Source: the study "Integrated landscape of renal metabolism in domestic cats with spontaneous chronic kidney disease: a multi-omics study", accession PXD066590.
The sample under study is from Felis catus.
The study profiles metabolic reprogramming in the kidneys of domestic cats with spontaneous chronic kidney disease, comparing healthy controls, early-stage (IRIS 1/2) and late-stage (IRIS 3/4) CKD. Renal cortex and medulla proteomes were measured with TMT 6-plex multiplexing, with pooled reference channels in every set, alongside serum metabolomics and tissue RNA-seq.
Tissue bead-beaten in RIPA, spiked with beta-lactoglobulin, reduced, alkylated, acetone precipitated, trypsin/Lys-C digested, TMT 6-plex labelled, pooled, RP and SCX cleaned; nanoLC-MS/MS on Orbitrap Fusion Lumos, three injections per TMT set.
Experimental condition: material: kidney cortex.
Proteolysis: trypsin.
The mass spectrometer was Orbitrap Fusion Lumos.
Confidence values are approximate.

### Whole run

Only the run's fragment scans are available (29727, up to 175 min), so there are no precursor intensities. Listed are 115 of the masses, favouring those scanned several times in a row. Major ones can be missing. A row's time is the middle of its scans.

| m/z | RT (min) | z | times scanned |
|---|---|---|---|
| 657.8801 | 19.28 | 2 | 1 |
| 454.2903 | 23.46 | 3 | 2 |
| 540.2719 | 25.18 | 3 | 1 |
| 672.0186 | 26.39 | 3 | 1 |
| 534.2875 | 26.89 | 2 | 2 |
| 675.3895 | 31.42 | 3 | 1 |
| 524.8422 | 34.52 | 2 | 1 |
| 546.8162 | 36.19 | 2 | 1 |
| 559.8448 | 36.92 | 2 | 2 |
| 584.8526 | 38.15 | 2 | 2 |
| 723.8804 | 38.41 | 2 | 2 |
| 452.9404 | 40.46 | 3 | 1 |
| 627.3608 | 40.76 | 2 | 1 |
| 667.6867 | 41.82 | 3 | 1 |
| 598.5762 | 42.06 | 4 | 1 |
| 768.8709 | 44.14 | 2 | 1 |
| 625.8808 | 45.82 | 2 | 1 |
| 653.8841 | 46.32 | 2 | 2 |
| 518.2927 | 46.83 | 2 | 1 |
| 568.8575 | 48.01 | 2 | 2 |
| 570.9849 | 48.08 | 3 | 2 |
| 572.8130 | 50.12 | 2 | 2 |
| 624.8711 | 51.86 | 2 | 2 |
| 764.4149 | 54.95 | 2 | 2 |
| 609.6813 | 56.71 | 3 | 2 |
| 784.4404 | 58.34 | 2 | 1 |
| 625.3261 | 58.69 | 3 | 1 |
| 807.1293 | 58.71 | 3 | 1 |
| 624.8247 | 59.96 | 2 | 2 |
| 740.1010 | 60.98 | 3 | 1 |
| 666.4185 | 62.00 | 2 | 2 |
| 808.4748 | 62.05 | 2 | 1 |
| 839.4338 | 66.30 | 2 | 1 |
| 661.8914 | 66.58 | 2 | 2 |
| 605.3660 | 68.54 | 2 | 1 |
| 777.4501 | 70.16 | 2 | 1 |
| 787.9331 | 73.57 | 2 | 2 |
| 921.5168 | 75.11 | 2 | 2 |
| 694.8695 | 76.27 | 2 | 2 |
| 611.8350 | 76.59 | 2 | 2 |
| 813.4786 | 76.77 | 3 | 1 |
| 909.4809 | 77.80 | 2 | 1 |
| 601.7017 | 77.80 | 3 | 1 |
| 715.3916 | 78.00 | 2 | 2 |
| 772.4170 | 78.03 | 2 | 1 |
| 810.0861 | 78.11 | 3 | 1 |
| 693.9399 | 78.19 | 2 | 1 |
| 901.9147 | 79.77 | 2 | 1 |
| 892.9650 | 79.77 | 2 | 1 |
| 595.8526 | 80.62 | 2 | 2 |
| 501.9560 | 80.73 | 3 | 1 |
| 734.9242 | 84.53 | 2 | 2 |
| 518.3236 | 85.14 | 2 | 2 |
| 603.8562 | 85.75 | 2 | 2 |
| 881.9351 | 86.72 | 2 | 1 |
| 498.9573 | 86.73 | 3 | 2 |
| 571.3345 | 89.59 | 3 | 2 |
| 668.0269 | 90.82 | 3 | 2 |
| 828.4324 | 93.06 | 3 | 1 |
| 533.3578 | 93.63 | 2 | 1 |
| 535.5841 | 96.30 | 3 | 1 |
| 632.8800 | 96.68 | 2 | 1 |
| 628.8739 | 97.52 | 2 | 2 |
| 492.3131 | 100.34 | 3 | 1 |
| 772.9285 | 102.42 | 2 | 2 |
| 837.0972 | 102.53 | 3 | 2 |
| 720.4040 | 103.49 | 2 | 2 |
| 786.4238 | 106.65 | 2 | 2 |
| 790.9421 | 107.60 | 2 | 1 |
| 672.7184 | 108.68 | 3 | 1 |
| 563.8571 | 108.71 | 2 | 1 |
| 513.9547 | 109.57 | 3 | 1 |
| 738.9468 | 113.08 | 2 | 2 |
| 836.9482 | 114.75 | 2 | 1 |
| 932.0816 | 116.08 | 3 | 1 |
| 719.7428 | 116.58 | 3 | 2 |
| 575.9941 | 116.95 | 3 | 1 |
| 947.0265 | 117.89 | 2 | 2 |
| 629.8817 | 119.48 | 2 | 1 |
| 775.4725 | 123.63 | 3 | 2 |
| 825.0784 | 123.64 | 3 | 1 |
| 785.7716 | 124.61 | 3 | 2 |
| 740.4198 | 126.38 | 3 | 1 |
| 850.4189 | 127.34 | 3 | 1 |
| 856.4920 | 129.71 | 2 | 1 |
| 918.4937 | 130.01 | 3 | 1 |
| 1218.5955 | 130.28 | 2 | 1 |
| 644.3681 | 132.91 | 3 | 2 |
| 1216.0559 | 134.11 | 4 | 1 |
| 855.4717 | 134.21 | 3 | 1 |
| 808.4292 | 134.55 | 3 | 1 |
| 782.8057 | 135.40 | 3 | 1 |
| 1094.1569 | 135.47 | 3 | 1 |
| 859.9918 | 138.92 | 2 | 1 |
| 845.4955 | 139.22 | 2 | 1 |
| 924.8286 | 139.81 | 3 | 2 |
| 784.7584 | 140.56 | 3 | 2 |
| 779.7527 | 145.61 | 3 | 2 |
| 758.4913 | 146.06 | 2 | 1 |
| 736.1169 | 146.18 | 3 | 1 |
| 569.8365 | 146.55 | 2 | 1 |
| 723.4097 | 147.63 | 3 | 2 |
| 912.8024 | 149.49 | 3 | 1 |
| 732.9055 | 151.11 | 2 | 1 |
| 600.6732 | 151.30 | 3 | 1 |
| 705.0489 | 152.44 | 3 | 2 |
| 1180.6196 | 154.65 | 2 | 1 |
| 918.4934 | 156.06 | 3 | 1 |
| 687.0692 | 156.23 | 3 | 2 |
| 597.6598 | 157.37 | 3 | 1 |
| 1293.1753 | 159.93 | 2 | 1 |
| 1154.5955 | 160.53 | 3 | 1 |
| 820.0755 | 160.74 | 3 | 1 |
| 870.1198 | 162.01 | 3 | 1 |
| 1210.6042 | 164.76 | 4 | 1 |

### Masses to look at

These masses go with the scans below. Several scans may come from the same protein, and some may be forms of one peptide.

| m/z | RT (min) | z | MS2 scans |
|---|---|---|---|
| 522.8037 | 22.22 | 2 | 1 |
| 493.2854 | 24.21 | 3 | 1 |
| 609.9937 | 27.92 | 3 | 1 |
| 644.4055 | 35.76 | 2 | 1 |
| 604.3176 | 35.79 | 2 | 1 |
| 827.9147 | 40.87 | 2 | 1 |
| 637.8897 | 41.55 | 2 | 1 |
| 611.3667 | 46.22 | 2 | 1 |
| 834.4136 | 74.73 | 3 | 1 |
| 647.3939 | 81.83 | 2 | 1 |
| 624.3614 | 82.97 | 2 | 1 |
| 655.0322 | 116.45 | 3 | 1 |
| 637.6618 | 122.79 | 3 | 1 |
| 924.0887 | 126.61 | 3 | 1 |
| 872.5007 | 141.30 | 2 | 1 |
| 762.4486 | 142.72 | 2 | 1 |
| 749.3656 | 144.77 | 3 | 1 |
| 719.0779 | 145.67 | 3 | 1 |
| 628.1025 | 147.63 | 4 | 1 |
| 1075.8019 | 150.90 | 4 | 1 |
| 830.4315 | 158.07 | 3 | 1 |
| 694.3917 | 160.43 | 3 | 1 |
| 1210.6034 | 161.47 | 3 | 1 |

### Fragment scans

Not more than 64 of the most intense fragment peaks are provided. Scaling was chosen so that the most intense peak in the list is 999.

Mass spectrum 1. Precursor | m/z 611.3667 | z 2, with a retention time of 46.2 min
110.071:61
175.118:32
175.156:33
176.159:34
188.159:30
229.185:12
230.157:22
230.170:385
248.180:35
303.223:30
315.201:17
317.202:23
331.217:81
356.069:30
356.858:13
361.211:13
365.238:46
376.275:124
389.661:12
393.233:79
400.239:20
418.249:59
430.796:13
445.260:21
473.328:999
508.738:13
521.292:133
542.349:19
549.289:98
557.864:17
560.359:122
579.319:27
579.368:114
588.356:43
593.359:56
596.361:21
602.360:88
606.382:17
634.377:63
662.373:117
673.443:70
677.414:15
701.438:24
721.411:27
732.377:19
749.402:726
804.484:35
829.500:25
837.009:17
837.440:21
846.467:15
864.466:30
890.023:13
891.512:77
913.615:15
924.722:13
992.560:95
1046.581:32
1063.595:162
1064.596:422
Labelled peaks: 376.275 = y1, 473.328 = y2, 560.359 = y3, 673.443 = y4, 804.484 = y5, 891.512 = y6, 331.217 = b1, 418.249 = b2, 549.289 = b3, 662.373 = b4, 749.402 = b5, 542.349 = y3-H2O, 400.239 = b2-H2O, 303.223 = a1, 521.292 = a3, 634.377 = a4, 721.411 = a5, 602.360 = p-H2O(2+), 230.170 = tag ion
Matches:
1. (+229.16)-TSMLSPK(+229.16) (confidence 99%)

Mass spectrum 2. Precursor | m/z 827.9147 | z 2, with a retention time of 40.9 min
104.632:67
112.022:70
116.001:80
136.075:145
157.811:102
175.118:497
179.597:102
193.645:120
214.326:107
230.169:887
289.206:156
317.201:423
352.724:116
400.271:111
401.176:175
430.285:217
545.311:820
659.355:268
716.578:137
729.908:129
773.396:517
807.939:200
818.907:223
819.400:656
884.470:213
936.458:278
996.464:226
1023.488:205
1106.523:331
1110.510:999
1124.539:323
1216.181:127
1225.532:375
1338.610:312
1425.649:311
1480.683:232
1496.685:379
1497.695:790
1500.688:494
Labelled peaks: 175.118 = y1, 996.464 = y8, 1110.510 = y9, 1225.532 = y10, 1338.610 = y11, 317.201 = b1, 430.285 = b2, 545.311 = b3, 659.355 = b4, 773.396 = b5, 936.458 = b6, 1023.488 = b7, 1124.539 = b8, 401.176 = y3-NH3, 1106.523 = b8-H2O, 289.206 = a1, 818.907 = p-H2O(2+), 819.400 = p-NH3(2+), 136.075 = immonium Y, 230.169 = tag ion
Matches:
1. (+229.16)-SLDNNYSTLNER (confidence 99%)

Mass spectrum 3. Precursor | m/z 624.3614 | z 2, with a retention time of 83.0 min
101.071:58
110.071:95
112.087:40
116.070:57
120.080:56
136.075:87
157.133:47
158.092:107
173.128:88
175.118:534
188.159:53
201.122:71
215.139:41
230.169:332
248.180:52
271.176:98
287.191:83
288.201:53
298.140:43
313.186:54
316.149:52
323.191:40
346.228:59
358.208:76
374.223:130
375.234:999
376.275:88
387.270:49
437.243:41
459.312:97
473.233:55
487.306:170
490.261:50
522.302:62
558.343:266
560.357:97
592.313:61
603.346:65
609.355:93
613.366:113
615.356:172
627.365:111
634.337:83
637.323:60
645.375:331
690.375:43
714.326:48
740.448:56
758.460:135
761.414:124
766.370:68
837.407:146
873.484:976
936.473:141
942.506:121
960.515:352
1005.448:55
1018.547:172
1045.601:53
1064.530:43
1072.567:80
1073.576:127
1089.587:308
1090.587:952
Labelled peaks: 175.118 = y1, 288.201 = y2, 375.234 = y3, 490.261 = y4, 603.346 = y5, 690.375 = y6, 761.414 = y7, 287.191 = b1, 374.223 = b2, 487.306 = b3, 558.343 = b4, 645.375 = b5, 758.460 = b6, 873.484 = b7, 960.515 = b8, 158.092 = y1-NH3, 271.176 = y2-NH3, 358.208 = y3-NH3, 473.233 = y4-NH3, 627.365 = b5-H2O, 740.448 = b6-H2O, 942.506 = b8-H2O, 346.228 = a2, 459.312 = a3, 615.356 = p-H2O(2+), 173.128 = internal SL-CO, 201.122 = internal SL, 298.140 = internal SLD-H2O, 316.149 = internal SLD, 112.087 = immonium R-NH3, 230.169 = tag ion
Matches:
1. (+229.16)-GSLASLDSLR (confidence 99%)

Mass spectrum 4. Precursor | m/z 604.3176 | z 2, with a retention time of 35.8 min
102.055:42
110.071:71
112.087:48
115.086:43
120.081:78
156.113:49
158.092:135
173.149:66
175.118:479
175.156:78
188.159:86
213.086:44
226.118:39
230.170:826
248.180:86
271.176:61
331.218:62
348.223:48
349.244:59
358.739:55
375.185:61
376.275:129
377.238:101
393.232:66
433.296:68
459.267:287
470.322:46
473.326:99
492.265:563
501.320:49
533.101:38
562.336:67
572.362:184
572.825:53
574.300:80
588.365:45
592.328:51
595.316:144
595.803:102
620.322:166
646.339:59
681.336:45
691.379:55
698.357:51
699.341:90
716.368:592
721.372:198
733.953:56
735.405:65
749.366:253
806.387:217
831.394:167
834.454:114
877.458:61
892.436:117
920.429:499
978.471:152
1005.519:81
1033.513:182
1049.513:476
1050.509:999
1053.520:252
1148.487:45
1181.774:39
Labelled peaks: 175.118 = y1, 459.267 = y4, 716.368 = y6, 831.394 = y7, 377.238 = b1, 492.265 = b2, 620.322 = b3, 749.366 = b4, 806.387 = b5, 920.429 = b6, 1033.513 = b7, 158.092 = y1-NH3, 271.176 = y2-NH3, 698.357 = y6-H2O, 699.341 = y6-NH3, 349.244 = a1, 592.328 = a3, 721.372 = a4, 892.436 = a6, 1005.519 = a7, 595.316 = p-H2O(2+), 595.803 = p-NH3(2+), 102.055 = immonium E, 112.087 = immonium R-NH3, 120.081 = immonium F, 230.170 = tag ion
Matches:
1. (+229.16)-FDQEGNLR (confidence 99%)

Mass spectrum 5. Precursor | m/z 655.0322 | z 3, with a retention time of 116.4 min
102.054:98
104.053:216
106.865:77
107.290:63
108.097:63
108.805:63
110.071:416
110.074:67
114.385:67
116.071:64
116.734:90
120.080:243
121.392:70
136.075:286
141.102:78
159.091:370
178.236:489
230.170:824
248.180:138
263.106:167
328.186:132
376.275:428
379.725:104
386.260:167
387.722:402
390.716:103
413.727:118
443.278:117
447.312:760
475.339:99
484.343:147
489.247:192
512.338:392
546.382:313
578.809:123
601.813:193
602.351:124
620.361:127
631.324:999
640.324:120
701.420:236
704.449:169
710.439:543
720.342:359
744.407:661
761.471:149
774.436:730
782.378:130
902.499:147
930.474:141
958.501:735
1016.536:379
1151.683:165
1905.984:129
Labelled peaks: 376.275 = y1, 447.312 = y2, 546.382 = y3, 704.449 = y5, 761.471 = y6, 602.351 = b3, 701.420 = b4, 902.499 = b7, 1016.536 = b8, 159.091 = immonium W, 230.170 = tag ion
Matches:
1. (+229.16)-VC(+57.02)IVGSGNWGSAVAK(+229.16) (confidence 99%)

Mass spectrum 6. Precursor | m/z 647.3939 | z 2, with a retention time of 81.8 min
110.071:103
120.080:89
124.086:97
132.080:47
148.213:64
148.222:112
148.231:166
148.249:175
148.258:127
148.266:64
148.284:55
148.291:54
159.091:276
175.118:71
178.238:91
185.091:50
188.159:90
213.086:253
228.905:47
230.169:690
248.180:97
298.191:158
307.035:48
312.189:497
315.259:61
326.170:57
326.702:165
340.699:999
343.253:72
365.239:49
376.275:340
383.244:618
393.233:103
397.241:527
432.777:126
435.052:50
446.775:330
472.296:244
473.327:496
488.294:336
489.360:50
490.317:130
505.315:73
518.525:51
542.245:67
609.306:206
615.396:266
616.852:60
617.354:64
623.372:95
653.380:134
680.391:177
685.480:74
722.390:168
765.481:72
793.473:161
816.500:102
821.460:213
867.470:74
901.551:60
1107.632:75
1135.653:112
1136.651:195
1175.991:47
Labelled peaks: 376.275 = y1, 473.327 = y2, 685.480 = y4, 901.551 = y6, 393.233 = b1, 609.306 = b3, 722.390 = b4, 821.460 = b5, 365.239 = a1, 230.169 = tag ion
Matches:
1. (+229.16)-YTDLVPK(+229.16) (confidence 95%)

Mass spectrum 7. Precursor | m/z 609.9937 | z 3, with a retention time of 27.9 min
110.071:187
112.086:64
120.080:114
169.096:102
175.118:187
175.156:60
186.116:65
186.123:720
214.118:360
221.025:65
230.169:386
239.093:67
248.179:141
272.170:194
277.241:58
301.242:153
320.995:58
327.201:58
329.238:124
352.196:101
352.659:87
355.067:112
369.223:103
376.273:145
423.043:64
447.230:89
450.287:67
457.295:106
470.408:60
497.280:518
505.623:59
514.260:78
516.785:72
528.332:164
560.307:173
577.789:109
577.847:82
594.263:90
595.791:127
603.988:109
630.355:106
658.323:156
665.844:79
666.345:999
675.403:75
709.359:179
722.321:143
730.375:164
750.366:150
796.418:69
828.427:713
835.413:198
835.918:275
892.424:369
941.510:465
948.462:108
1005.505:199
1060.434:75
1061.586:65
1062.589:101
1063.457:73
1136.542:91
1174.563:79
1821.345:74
Labelled peaks: 175.118 = y1, 272.170 = y2, 369.223 = y3, 497.280 = y4, 709.359 = y6, 750.366 = y14(2+), 329.238 = b1, 457.295 = b2, 528.332 = b3, 675.403 = b4, 560.307 = b9(2+), 666.345 = b11(2+), 730.375 = b12(2+), 352.196 = y3-NH3, 1136.542 = y11-NH3, 301.242 = a1, 603.988 = p-H2O(3+), 112.086 = immonium R-NH3, 120.080 = immonium F, 230.169 = tag ion
Matches:
1. (+229.16)-VQAFSGSGRPDQPPR (confidence 99%)

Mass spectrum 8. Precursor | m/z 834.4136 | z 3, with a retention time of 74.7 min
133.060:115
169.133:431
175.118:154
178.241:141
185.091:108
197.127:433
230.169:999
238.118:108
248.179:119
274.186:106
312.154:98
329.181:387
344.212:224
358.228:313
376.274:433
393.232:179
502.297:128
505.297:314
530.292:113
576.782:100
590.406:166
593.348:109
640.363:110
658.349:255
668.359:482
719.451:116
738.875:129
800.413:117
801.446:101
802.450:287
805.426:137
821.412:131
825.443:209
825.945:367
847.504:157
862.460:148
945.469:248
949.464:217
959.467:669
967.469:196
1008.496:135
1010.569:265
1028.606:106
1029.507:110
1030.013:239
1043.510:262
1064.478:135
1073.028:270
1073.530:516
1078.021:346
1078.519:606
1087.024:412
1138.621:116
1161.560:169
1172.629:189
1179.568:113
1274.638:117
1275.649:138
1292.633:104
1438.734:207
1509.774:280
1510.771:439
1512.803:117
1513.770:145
Labelled peaks: 133.060 = y1, 329.181 = y3, 358.228 = b1, 505.297 = b2, 668.359 = b3, 967.469 = b6, 738.875 = b11(2+), 959.467 = b16(2+), 1043.510 = b18(2+), 1087.024 = b19(2+), 312.154 = y3-NH3, 949.464 = b6-H2O, 1078.021 = b19-H2O(2+), 640.363 = a3, 230.169 = tag ion, 1078.519 = b19-H2O(2+) isotope
Matches:
1. (+229.16)-QFYPSDQGAPRPGTGEPASPVN (confidence 90%)

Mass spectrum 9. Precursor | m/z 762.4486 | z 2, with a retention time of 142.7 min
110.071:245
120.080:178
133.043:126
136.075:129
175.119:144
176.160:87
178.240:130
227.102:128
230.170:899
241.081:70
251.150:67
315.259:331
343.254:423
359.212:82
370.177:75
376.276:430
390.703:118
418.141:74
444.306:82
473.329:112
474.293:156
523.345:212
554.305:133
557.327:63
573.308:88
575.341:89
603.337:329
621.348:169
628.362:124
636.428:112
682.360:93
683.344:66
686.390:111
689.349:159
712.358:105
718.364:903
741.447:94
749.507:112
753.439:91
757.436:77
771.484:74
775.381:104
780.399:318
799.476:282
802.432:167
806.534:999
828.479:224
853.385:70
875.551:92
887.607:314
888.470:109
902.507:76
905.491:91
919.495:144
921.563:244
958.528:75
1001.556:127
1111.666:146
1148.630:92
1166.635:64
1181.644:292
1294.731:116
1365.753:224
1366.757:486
Labelled peaks: 376.276 = y1, 523.345 = y2, 636.428 = y3, 749.507 = y4, 806.534 = y5, 921.563 = y6, 1181.644 = y8, 343.254 = b1, 474.293 = b2, 603.337 = b3, 718.364 = b4, 775.381 = b5, 888.470 = b6, 1001.556 = b7, 1148.630 = b8, 315.259 = a1, 575.341 = a3, 753.439 = p-H2O(2+), 120.080 = immonium F, 230.170 = tag ion
Matches:
1. (+229.16)-IMEN(+0.98)GLLFK(+229.16) (confidence 99%)

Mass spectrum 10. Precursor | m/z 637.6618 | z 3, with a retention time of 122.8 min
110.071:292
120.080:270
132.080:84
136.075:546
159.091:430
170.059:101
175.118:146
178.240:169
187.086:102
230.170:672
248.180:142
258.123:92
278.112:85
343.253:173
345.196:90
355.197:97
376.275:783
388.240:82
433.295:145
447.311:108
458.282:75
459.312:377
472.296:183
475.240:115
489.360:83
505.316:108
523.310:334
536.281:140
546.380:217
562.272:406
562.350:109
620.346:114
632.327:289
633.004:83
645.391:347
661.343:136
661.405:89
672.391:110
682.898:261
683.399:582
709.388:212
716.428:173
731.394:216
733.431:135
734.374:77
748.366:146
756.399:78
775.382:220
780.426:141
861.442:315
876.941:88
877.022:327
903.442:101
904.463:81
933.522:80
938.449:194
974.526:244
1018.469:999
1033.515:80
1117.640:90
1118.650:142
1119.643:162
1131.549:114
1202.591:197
Labelled peaks: 376.275 = y1, 523.310 = y2, 709.388 = y3, 355.197 = y3(2+), 780.426 = y4, 343.253 = b1, 472.296 = b2, 632.327 = b3, 731.394 = b4, 903.442 = b6, 1018.469 = b7, 1131.549 = b8, 1202.591 = b9, 459.312 = y2-CH4SO, 645.391 = y3-CH4SO, 716.428 = y4-CH4SO, 159.091 = immonium W, 230.170 = tag ion
Matches:
1. (+229.16)-IEC(+57.02)VGDDIAWM(+15.99)K(+229.16) (confidence 99%)

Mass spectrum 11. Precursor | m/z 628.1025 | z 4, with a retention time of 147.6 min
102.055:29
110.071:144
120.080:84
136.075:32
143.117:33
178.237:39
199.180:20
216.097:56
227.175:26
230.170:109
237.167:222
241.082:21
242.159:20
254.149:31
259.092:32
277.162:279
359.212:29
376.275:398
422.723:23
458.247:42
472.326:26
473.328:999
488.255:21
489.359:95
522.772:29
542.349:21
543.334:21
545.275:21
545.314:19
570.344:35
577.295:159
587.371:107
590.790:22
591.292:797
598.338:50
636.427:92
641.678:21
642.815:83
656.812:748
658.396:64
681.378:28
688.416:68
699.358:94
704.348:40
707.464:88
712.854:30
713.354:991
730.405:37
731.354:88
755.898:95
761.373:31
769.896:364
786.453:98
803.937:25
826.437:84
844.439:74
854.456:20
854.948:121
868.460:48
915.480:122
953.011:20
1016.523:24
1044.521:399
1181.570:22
Labelled peaks: 376.275 = y1, 473.328 = y2, 237.167 = y2(2+), 587.371 = y3, 688.416 = y4, 359.212 = b1, 488.255 = b2, 545.275 = b3, 731.354 = b4, 844.439 = b5, 915.480 = b6, 1044.521 = b7, 1181.570 = b8, 591.292 = b8(2+), 656.812 = b9(2+), 713.354 = b10(2+), 769.896 = b11(2+), 826.437 = b12(2+), 854.948 = b13(2+), 570.344 = y3-NH3, 704.348 = b10-H2O(2+), 953.011 = b15-H2O(2+), 1016.523 = a7, 199.180 = internal LI-CO, 216.097 = internal TN, 227.175 = internal LI, 102.055 = immonium E, 110.071 = immonium H, 230.170 = tag ion
Matches:
1. (+229.16)-EEGWLAEHMLILGITNPK(+229.16) (confidence 99%)

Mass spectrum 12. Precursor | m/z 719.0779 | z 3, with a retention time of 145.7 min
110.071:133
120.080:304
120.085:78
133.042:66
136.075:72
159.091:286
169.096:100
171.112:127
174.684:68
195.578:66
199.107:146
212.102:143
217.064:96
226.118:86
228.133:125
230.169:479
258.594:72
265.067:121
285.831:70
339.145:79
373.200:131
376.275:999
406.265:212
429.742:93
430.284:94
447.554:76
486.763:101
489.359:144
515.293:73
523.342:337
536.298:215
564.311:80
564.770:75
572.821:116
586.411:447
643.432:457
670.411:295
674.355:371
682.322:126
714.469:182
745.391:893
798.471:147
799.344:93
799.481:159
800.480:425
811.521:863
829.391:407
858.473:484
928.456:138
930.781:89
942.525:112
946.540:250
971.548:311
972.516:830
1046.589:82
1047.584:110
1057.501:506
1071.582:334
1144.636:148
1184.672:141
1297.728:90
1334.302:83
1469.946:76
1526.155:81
Labelled peaks: 376.275 = y1, 489.359 = y2, 586.411 = y3, 643.432 = y4, 714.469 = y5, 811.521 = y6, 406.265 = y6(2+), 971.548 = y7, 430.284 = b2, 674.355 = b4, 745.391 = b5, 858.473 = b6, 972.516 = b7, 1071.582 = b8, 1184.672 = b9, 169.096 = internal PA, 226.118 = internal PAG, 228.133 = internal LN, 133.042 = immonium C(cam), 230.169 = tag ion
Matches:
1. (+229.16)-TVEDALNVLC(+57.02)PAGPIK(+229.16) (confidence 99%)

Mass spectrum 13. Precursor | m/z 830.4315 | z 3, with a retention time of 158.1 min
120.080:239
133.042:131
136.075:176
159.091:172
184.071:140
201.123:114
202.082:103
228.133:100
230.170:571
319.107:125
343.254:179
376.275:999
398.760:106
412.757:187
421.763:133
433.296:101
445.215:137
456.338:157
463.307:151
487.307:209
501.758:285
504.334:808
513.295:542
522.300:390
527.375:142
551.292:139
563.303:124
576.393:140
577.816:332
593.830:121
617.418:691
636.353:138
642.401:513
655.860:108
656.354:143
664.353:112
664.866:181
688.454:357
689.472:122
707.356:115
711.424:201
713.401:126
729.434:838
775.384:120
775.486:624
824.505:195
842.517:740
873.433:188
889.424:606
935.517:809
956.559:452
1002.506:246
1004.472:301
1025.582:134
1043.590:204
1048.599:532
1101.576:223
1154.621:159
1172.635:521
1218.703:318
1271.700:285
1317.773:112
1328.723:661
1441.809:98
Labelled peaks: 376.275 = y1, 463.307 = y2, 713.401 = y4, 873.433 = y5, 1004.472 = y6, 563.303 = b3, 775.384 = b5, 889.424 = b6, 1002.506 = b7, 1101.576 = b8, 120.080 = immonium F, 133.042 = immonium C(cam), 136.075 = immonium Y, 230.170 = tag ion
Matches:
1. (+229.16)-ADFPDNIVIASIMC(+57.02)SYSK(+229.16) (confidence 99%)
Likely co-fragmented peptide: (+229.16)-ILADSINSEVGILC(+57.02)SALQK(+229.16), 3+, precursor 830.47. Ions: 456.338 = b2, 504.334 = y2, 527.375 = b3, 617.418 = y3, 642.401 = b4, 688.454 = y4, 729.434 = b5, 775.486 = y5, 842.517 = b6, 935.517 = y6, 956.559 = b7, 1043.590 = b8, 1048.599 = y7, 1172.635 = b9, 1218.703 = y9, 1271.700 = b10, 1317.773 = y10, 1328.723 = b11, 1441.809 = b12

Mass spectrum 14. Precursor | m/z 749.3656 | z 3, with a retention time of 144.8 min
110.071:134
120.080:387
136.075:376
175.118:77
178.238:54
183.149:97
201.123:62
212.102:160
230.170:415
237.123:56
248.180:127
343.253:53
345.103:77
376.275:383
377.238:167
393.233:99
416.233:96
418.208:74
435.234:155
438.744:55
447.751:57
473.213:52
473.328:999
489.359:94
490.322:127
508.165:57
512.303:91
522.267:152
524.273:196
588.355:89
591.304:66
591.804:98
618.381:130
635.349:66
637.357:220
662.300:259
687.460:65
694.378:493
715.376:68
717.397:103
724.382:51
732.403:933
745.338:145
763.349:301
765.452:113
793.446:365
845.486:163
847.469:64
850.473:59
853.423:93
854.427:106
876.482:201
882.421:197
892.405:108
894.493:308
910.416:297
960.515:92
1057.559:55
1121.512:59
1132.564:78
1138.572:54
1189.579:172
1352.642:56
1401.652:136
Labelled peaks: 376.275 = y1, 473.328 = y2, 588.355 = y3, 717.397 = y4, 416.233 = b2, 662.300 = b4, 763.349 = b5, 910.416 = b6, 1121.512 = b8, 745.338 = b5-H2O, 892.405 = b6-H2O, 882.421 = a6, 473.213 = internal PNFN, 120.080 = immonium F, 230.170 = tag ion
Matches:
1. (+229.16)-ADMN(+0.98)TFPNFNFEDPK(+229.16) (confidence 98%)

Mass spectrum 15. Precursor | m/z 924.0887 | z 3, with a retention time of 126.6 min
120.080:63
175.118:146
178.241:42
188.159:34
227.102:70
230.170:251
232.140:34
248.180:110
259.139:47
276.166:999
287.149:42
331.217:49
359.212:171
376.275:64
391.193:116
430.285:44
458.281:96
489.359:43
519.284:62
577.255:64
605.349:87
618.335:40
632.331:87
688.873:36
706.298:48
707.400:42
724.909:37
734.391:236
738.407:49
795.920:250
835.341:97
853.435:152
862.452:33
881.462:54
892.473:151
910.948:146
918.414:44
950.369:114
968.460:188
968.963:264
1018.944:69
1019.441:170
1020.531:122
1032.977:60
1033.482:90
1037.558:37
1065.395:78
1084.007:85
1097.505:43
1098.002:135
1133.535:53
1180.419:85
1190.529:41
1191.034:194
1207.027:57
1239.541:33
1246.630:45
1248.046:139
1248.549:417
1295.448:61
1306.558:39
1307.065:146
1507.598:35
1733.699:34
Labelled peaks: 175.118 = y1, 276.166 = y2, 391.193 = y3, 577.255 = y5, 706.298 = y6, 835.341 = y7, 950.369 = y8, 1065.395 = y9, 1180.419 = y10, 1295.448 = y11, 1507.598 = y13, 1733.699 = y15, 1018.944 = y17(2+), 359.212 = b1, 458.281 = b2, 605.349 = b3, 734.391 = b4, 881.462 = b5, 1037.558 = b6, 519.284 = b6(2+), 632.331 = b8(2+), 688.873 = b9(2+), 738.407 = b10(2+), 795.920 = b11(2+), 853.435 = b12(2+), 910.948 = b13(2+), 968.460 = b14(2+), 1032.977 = b15(2+), 1097.505 = b16(2+), 1190.529 = b18(2+), 1248.046 = b19(2+), 259.139 = y2-NH3, 1020.531 = b6-NH3, 1246.630 = b8-NH3, 1239.541 = b19-NH3(2+), 331.217 = a1, 430.285 = a2, 918.414 = p-NH3(3+), 227.102 = internal PE, 120.080 = immonium F, 230.170 = tag ion, 968.963 = b14(2+) isotope, 1033.482 = b15(2+) isotope
Matches:
1. (+229.16)-EVFEFRPELVDDDDEEADDTR (confidence 99%)

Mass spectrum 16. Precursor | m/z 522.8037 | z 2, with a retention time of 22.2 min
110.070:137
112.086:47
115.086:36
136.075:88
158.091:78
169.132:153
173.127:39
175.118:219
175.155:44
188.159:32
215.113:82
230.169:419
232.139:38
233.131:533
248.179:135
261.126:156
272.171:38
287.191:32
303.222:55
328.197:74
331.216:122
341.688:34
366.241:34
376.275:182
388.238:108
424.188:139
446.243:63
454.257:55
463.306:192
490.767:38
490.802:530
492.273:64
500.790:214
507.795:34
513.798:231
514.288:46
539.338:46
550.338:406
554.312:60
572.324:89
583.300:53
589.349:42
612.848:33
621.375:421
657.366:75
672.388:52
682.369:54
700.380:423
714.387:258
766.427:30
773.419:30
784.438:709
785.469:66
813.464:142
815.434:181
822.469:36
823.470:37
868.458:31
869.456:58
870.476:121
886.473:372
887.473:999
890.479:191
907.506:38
Labelled peaks: 175.118 = y1, 232.139 = y2, 657.366 = y6, 714.387 = y7, 331.216 = b1, 388.238 = b2, 572.324 = b4, 700.380 = b5, 813.464 = b6, 158.091 = y1-NH3, 215.113 = y2-NH3, 328.197 = y3-NH3, 554.312 = b4-H2O, 682.369 = b5-H2O, 303.222 = a1, 672.388 = a5, 785.469 = a6, 513.798 = p-H2O(2+), 514.288 = p-NH3(2+), 112.086 = immonium R-NH3, 230.169 = tag ion
Matches:
1. (+229.16)-TGPSQLGR (confidence 99%)

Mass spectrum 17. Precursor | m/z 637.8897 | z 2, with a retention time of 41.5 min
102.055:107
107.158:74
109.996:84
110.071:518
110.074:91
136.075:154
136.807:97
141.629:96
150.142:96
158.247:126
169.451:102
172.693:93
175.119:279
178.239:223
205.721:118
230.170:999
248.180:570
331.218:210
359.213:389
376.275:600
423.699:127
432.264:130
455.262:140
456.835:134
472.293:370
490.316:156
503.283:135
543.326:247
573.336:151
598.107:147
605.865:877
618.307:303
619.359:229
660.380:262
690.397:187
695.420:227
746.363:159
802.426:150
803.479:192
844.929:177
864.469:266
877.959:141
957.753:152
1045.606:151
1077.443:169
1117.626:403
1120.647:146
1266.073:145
Labelled peaks: 376.275 = y1, 490.316 = y2, 619.359 = y3, 690.397 = y4, 803.479 = y5, 359.213 = b1, 472.293 = b2, 331.218 = a1, 102.055 = immonium E, 230.170 = tag ion
Matches:
1. (+229.16)-EIIAENK(+229.16) (confidence 99%)

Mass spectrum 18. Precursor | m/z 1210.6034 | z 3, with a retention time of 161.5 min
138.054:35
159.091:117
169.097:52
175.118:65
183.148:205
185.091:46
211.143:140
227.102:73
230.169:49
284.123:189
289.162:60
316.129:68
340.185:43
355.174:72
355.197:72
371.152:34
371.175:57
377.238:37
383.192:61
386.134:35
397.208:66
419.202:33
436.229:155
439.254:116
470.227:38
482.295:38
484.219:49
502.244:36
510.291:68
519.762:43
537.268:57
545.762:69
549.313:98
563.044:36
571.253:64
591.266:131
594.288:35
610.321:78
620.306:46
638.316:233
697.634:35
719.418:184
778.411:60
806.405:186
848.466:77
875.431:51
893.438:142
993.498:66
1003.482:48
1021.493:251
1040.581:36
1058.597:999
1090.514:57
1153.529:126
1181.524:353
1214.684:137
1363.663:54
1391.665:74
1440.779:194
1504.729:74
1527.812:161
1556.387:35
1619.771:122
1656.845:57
Labelled peaks: 175.118 = y1, 289.162 = y3, 436.229 = y4, 549.313 = y5, 719.418 = y7, 848.466 = y8, 1058.597 = y10, 1214.684 = y12, 1440.779 = y14, 1527.812 = y15, 1656.845 = y16, 377.238 = b1, 537.268 = b2, 638.316 = b3, 806.405 = b5, 893.438 = b6, 1021.493 = b7, 1181.524 = b8, 1391.665 = b10, 1619.771 = b12, 419.202 = y4-NH3, 1040.581 = y10-H2O, 620.306 = b3-H2O, 875.431 = b6-H2O, 1003.482 = b7-H2O, 610.321 = a3, 778.411 = a5, 993.498 = a7, 1153.529 = a8, 1363.663 = a10, 169.097 = internal PA, 183.148 = internal PI-CO, 185.091 = internal SP, 211.143 = internal PI, 227.102 = internal PE, 284.123 = internal DPA, 316.129 = internal WE, 340.185 = internal PIE, 355.174 = internal PAW, 371.175 = internal C(+57.02)PI, 383.192 = internal PEGV, 397.208 = internal IDPA, 439.254 = internal PIID, 484.219 = internal PAWE, 510.291 = internal PIEGI, 571.253 = internal PAWES, 159.091 = immonium W, 230.169 = tag ion
Matches:
1. (+229.16)-FC(+57.02)TPASQC(+57.02)PIIDPAWESPEGVPIEGIIFGGR (confidence 99%)

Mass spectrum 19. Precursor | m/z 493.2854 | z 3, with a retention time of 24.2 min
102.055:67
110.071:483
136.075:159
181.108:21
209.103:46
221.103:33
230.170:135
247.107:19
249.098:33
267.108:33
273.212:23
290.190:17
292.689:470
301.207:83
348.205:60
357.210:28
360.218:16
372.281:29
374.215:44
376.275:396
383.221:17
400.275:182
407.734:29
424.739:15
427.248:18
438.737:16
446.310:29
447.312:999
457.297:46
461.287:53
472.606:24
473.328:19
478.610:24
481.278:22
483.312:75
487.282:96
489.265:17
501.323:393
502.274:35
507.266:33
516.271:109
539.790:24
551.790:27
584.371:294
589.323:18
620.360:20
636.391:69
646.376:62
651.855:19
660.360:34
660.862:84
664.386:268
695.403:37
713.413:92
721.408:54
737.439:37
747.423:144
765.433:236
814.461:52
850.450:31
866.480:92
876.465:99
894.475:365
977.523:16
Labelled peaks: 376.275 = y1, 447.312 = y2, 584.371 = y3, 292.689 = y3(2+), 713.413 = y4, 357.210 = y4(2+), 814.461 = y5, 407.734 = y5(2+), 664.386 = b4, 765.433 = b5, 894.475 = b6, 516.271 = b7(2+), 551.790 = b8(2+), 695.403 = y4-H2O, 348.205 = y4-H2O(2+), 646.376 = b4-H2O, 747.423 = b5-H2O, 876.465 = b6-H2O, 507.266 = b7-H2O(2+), 636.391 = a4, 737.439 = a5, 866.480 = a6, 487.282 = p-H2O(3+), 181.108 = internal HA-CO, 209.103 = internal HA, 249.098 = internal EH-H2O, 267.108 = internal EH, 102.055 = immonium E, 110.071 = immonium H, 136.075 = immonium Y, 230.170 = tag ion
Matches:
1. (+229.16)-GTYLTEHAK(+229.16) (confidence 50%)
2. (+229.16)-GTLYTHEAK(+229.16) (confidence 25%)

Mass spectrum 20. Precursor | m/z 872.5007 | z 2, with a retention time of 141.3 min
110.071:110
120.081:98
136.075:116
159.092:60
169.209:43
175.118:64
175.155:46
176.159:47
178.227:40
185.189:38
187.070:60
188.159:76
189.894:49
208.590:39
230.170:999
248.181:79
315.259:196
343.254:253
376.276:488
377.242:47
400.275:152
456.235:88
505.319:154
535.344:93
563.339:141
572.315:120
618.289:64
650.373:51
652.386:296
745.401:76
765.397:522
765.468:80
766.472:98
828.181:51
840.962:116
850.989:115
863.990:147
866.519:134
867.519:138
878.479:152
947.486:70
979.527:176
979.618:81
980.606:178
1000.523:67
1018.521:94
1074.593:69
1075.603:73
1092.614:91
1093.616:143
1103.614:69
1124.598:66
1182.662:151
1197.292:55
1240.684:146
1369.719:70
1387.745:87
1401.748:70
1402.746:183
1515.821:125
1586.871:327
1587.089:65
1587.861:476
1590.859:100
Labelled peaks: 376.276 = y1, 505.319 = y2, 652.386 = y3, 765.468 = y4, 866.519 = y5, 1401.748 = y10, 343.254 = b1, 400.275 = b2, 563.339 = b3, 650.373 = b4, 765.397 = b5, 878.479 = b6, 979.527 = b7, 1092.614 = b8, 1074.593 = b8-H2O, 315.259 = a1, 535.344 = a3, 863.990 = p-NH3(2+), 120.081 = immonium F, 136.075 = immonium Y, 230.170 = tag ion, 867.519 = y5 isotope, 1075.603 = b8-H2O isotope
Matches:
1. (+229.16)-LGYSDITIFEK(+229.16) (confidence 99%)

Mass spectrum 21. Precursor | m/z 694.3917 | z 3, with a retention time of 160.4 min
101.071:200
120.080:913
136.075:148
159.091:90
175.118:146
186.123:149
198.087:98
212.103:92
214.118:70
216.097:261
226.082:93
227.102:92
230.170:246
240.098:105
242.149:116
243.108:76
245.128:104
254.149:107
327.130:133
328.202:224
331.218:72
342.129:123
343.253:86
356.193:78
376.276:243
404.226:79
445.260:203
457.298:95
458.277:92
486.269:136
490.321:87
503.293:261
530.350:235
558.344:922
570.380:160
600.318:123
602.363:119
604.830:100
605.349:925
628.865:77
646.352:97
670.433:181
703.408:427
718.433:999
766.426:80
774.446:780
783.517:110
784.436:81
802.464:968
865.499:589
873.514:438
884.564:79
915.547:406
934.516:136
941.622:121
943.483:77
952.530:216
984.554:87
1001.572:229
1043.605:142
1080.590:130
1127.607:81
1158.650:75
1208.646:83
Labelled peaks: 175.118 = y1, 503.293 = y4, 602.363 = y5, 703.408 = y6, 774.446 = y7, 873.514 = y8, 1001.572 = y9, 343.253 = b1, 490.321 = b2, 605.349 = b3, 718.433 = b4, 865.499 = b5, 952.530 = b6, 1080.590 = b7, 1208.646 = b8, 486.269 = y4-NH3, 984.554 = y9-NH3, 600.318 = y11-NH3(2+), 934.516 = b6-H2O, 198.087 = internal SQ-H2O, 216.097 = internal SQ, 242.149 = internal IQ, 356.193 = internal QQV, 101.071 = immonium Q, 120.080 = immonium F, 230.170 = tag ion
Matches:
1. (+229.16)-LFDIFSQQVATVIQSR (confidence 99%)

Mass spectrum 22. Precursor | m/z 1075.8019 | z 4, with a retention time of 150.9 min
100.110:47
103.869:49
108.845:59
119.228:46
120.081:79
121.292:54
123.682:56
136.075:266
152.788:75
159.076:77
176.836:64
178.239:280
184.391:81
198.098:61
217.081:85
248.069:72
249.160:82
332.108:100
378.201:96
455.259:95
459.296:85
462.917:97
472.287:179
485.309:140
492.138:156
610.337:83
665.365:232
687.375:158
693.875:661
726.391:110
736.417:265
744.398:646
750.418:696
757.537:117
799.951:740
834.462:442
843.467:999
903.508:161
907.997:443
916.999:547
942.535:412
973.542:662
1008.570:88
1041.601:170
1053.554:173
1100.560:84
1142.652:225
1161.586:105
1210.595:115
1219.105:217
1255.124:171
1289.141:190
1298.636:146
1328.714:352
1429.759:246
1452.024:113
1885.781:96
Labelled peaks: 472.287 = y4, 687.375 = y7, 744.398 = y8, 843.467 = y9, 942.535 = y10, 1041.601 = y11, 1142.652 = y12, 1328.714 = y14, 1429.759 = y15, 757.537 = b3, 485.309 = b5(2+), 665.365 = b8(2+), 693.875 = b9(2+), 750.418 = b10(2+), 799.951 = b11(2+), 916.999 = b13(2+), 973.542 = b14(2+), 1053.554 = b15(2+), 1161.586 = b17(2+), 1219.105 = b18(2+), 455.259 = y4-NH3, 726.391 = y8-H2O, 834.462 = b12-H2O(2+), 907.997 = b13-H2O(2+), 1210.595 = b18-NH3(2+), 1289.141 = b20-H2O(2+), 159.076 = internal AS, 217.081 = internal SE, 248.069 = internal C(+57.02)S, 332.108 = internal SED, 378.201 = internal YIT, 492.138 = internal C(+57.02)SED, 120.081 = immonium F, 136.075 = immonium Y
Matches:
1. (+229.16)-IGK(+229.16)PDEC(+57.02)AGIVSFLC(+57.02)SEDASYITGETVVVGGGTPSRL (confidence 99%)

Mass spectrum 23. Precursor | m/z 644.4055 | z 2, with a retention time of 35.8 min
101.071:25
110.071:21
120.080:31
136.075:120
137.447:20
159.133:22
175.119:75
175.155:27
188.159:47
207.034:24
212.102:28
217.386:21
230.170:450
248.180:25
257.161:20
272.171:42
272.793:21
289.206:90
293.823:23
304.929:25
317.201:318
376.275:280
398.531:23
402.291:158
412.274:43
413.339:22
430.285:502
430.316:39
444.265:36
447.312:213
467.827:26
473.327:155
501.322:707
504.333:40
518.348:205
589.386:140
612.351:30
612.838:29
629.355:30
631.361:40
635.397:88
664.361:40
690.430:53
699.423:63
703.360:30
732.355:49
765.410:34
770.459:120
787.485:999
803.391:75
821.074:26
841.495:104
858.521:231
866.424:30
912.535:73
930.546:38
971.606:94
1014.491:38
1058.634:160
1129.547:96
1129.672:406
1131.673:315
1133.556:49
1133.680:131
Labelled peaks: 376.275 = y1, 447.312 = y2, 518.348 = y3, 589.386 = y4, 690.430 = y5, 787.485 = y6, 858.521 = y7, 971.606 = y8, 317.201 = b1, 430.285 = b2, 501.322 = b3, 699.423 = b5, 770.459 = b6, 841.495 = b7, 912.535 = b8, 412.274 = b2-H2O, 289.206 = a1, 402.291 = a2, 473.327 = a3, 635.397 = p-H2O(2+), 230.170 = tag ion
Matches:
1. (+229.16)-SLAPTAAAK(+229.16) (confidence 99%)

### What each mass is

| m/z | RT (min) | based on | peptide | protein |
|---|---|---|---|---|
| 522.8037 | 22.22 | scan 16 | (+229.16)-TGPSQLGR | PCK1 |
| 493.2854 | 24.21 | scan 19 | (+229.16)-GTYLTEHAK(+229.16) (uncertain) | - |
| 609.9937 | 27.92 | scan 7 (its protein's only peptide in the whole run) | (+229.16)-VQAFSGSGRPDQPPR | GLMP (rests on one peptide) |
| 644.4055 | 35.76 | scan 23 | (+229.16)-SLAPTAAAK(+229.16) | ITIH2 |
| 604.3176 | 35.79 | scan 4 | (+229.16)-FDQEGNLR | PCK1 |
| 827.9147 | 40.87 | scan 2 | (+229.16)-SLDNNYSTLNER | CTNND1 |
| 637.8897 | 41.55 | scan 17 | (+229.16)-EIIAENK(+229.16) | DPYD |
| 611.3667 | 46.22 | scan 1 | (+229.16)-TSMLSPK(+229.16) | VPS35 |
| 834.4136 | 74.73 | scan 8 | (+229.16)-QFYPSDQGAPRPGTGEPASPVN | ACSF3 |
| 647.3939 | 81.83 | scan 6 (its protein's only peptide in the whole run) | (+229.16)-YTDLVPK(+229.16) | SNW1 (rests on one peptide) |
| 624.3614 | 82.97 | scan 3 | (+229.16)-GSLASLDSLR | CTNND1 |
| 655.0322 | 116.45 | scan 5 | (+229.16)-VC(+57.02)IVGSGNWGSAVAK(+229.16) | GPD1L |
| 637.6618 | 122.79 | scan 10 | (+229.16)-IEC(+57.02)VGDDIAWM(+15.99)K(+229.16) | PCK1 |
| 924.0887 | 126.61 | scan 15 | (+229.16)-EVFEFRPELVDDDDEEADDTR | ZC3H15 |
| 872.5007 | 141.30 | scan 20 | (+229.16)-LGYSDITIFEK(+229.16) | DPYD |
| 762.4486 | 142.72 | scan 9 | (+229.16)-IMEN(+0.98)GLLFK(+229.16) | GPD1L |
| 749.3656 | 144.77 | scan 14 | (+229.16)-ADMN(+0.98)TFPNFNFEDPK(+229.16) | ATP5PF |
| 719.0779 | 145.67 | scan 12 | (+229.16)-TVEDALNVLC(+57.02)PAGPIK(+229.16) | GLB1 |
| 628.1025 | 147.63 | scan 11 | (+229.16)-EEGWLAEHMLILGITNPK(+229.16) | PCK1 |
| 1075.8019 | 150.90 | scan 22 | (+229.16)-IGK(+229.16)PDEC(+57.02)AGIVSFLC(+57.02)SEDASYITGETVVVGGGTPSRL | a variant or close relative of Dehydrogenase/reductase SDR family member 4 (A0ABI7ZW35) |
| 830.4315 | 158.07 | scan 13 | (+229.16)-ADFPDNIVIASIMC(+57.02)SYSK(+229.16) | DPYD |
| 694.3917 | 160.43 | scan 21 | (+229.16)-LFDIFSQQVATVIQSR | VPS35 |
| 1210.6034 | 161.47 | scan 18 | (+229.16)-FC(+57.02)TPASQC(+57.02)PIIDPAWESPEGVPIEGIIFGGR | PCK1 |

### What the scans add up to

- Scans 1 and 21: 2 peptides of Vacuolar protein sorting-associated protein 35 (VPS35, A0ABI7W6R7). These scans cover residues 70-76 and 339-354 of its 811 residues.
- Scans 2 and 3: 2 peptides of Catenin delta 1 (CTNND1, A0ABI8A073). These scans cover residues 321-330 and 875-886 of its 914 residues.
- Scans 4, 10, 11, 16 and 18: 5 peptides of Phosphoenolpyruvate carboxykinase, cytosolic [GTP] (PCK1, A0ABI7WKA3). These scans cover residues 108-115, 257-274, 305-324 and 406-436 of its 622 residues.
- Scans 5 and 9: 2 peptides of Glycerol-3-phosphate dehydrogenase [NAD(+)] (GPD1L, A0ABI7WYZ4). These scans cover residues 8-22 and 172-180 of its 351 residues.
- Scans 13, 17 and 20: 3 peptides of Dihydropyrimidine dehydrogenase [NADP(+)] (DPYD, A0ABI7YEE6). These scans cover residues 209-219, 630-647 and 888-894 of its 1045 residues.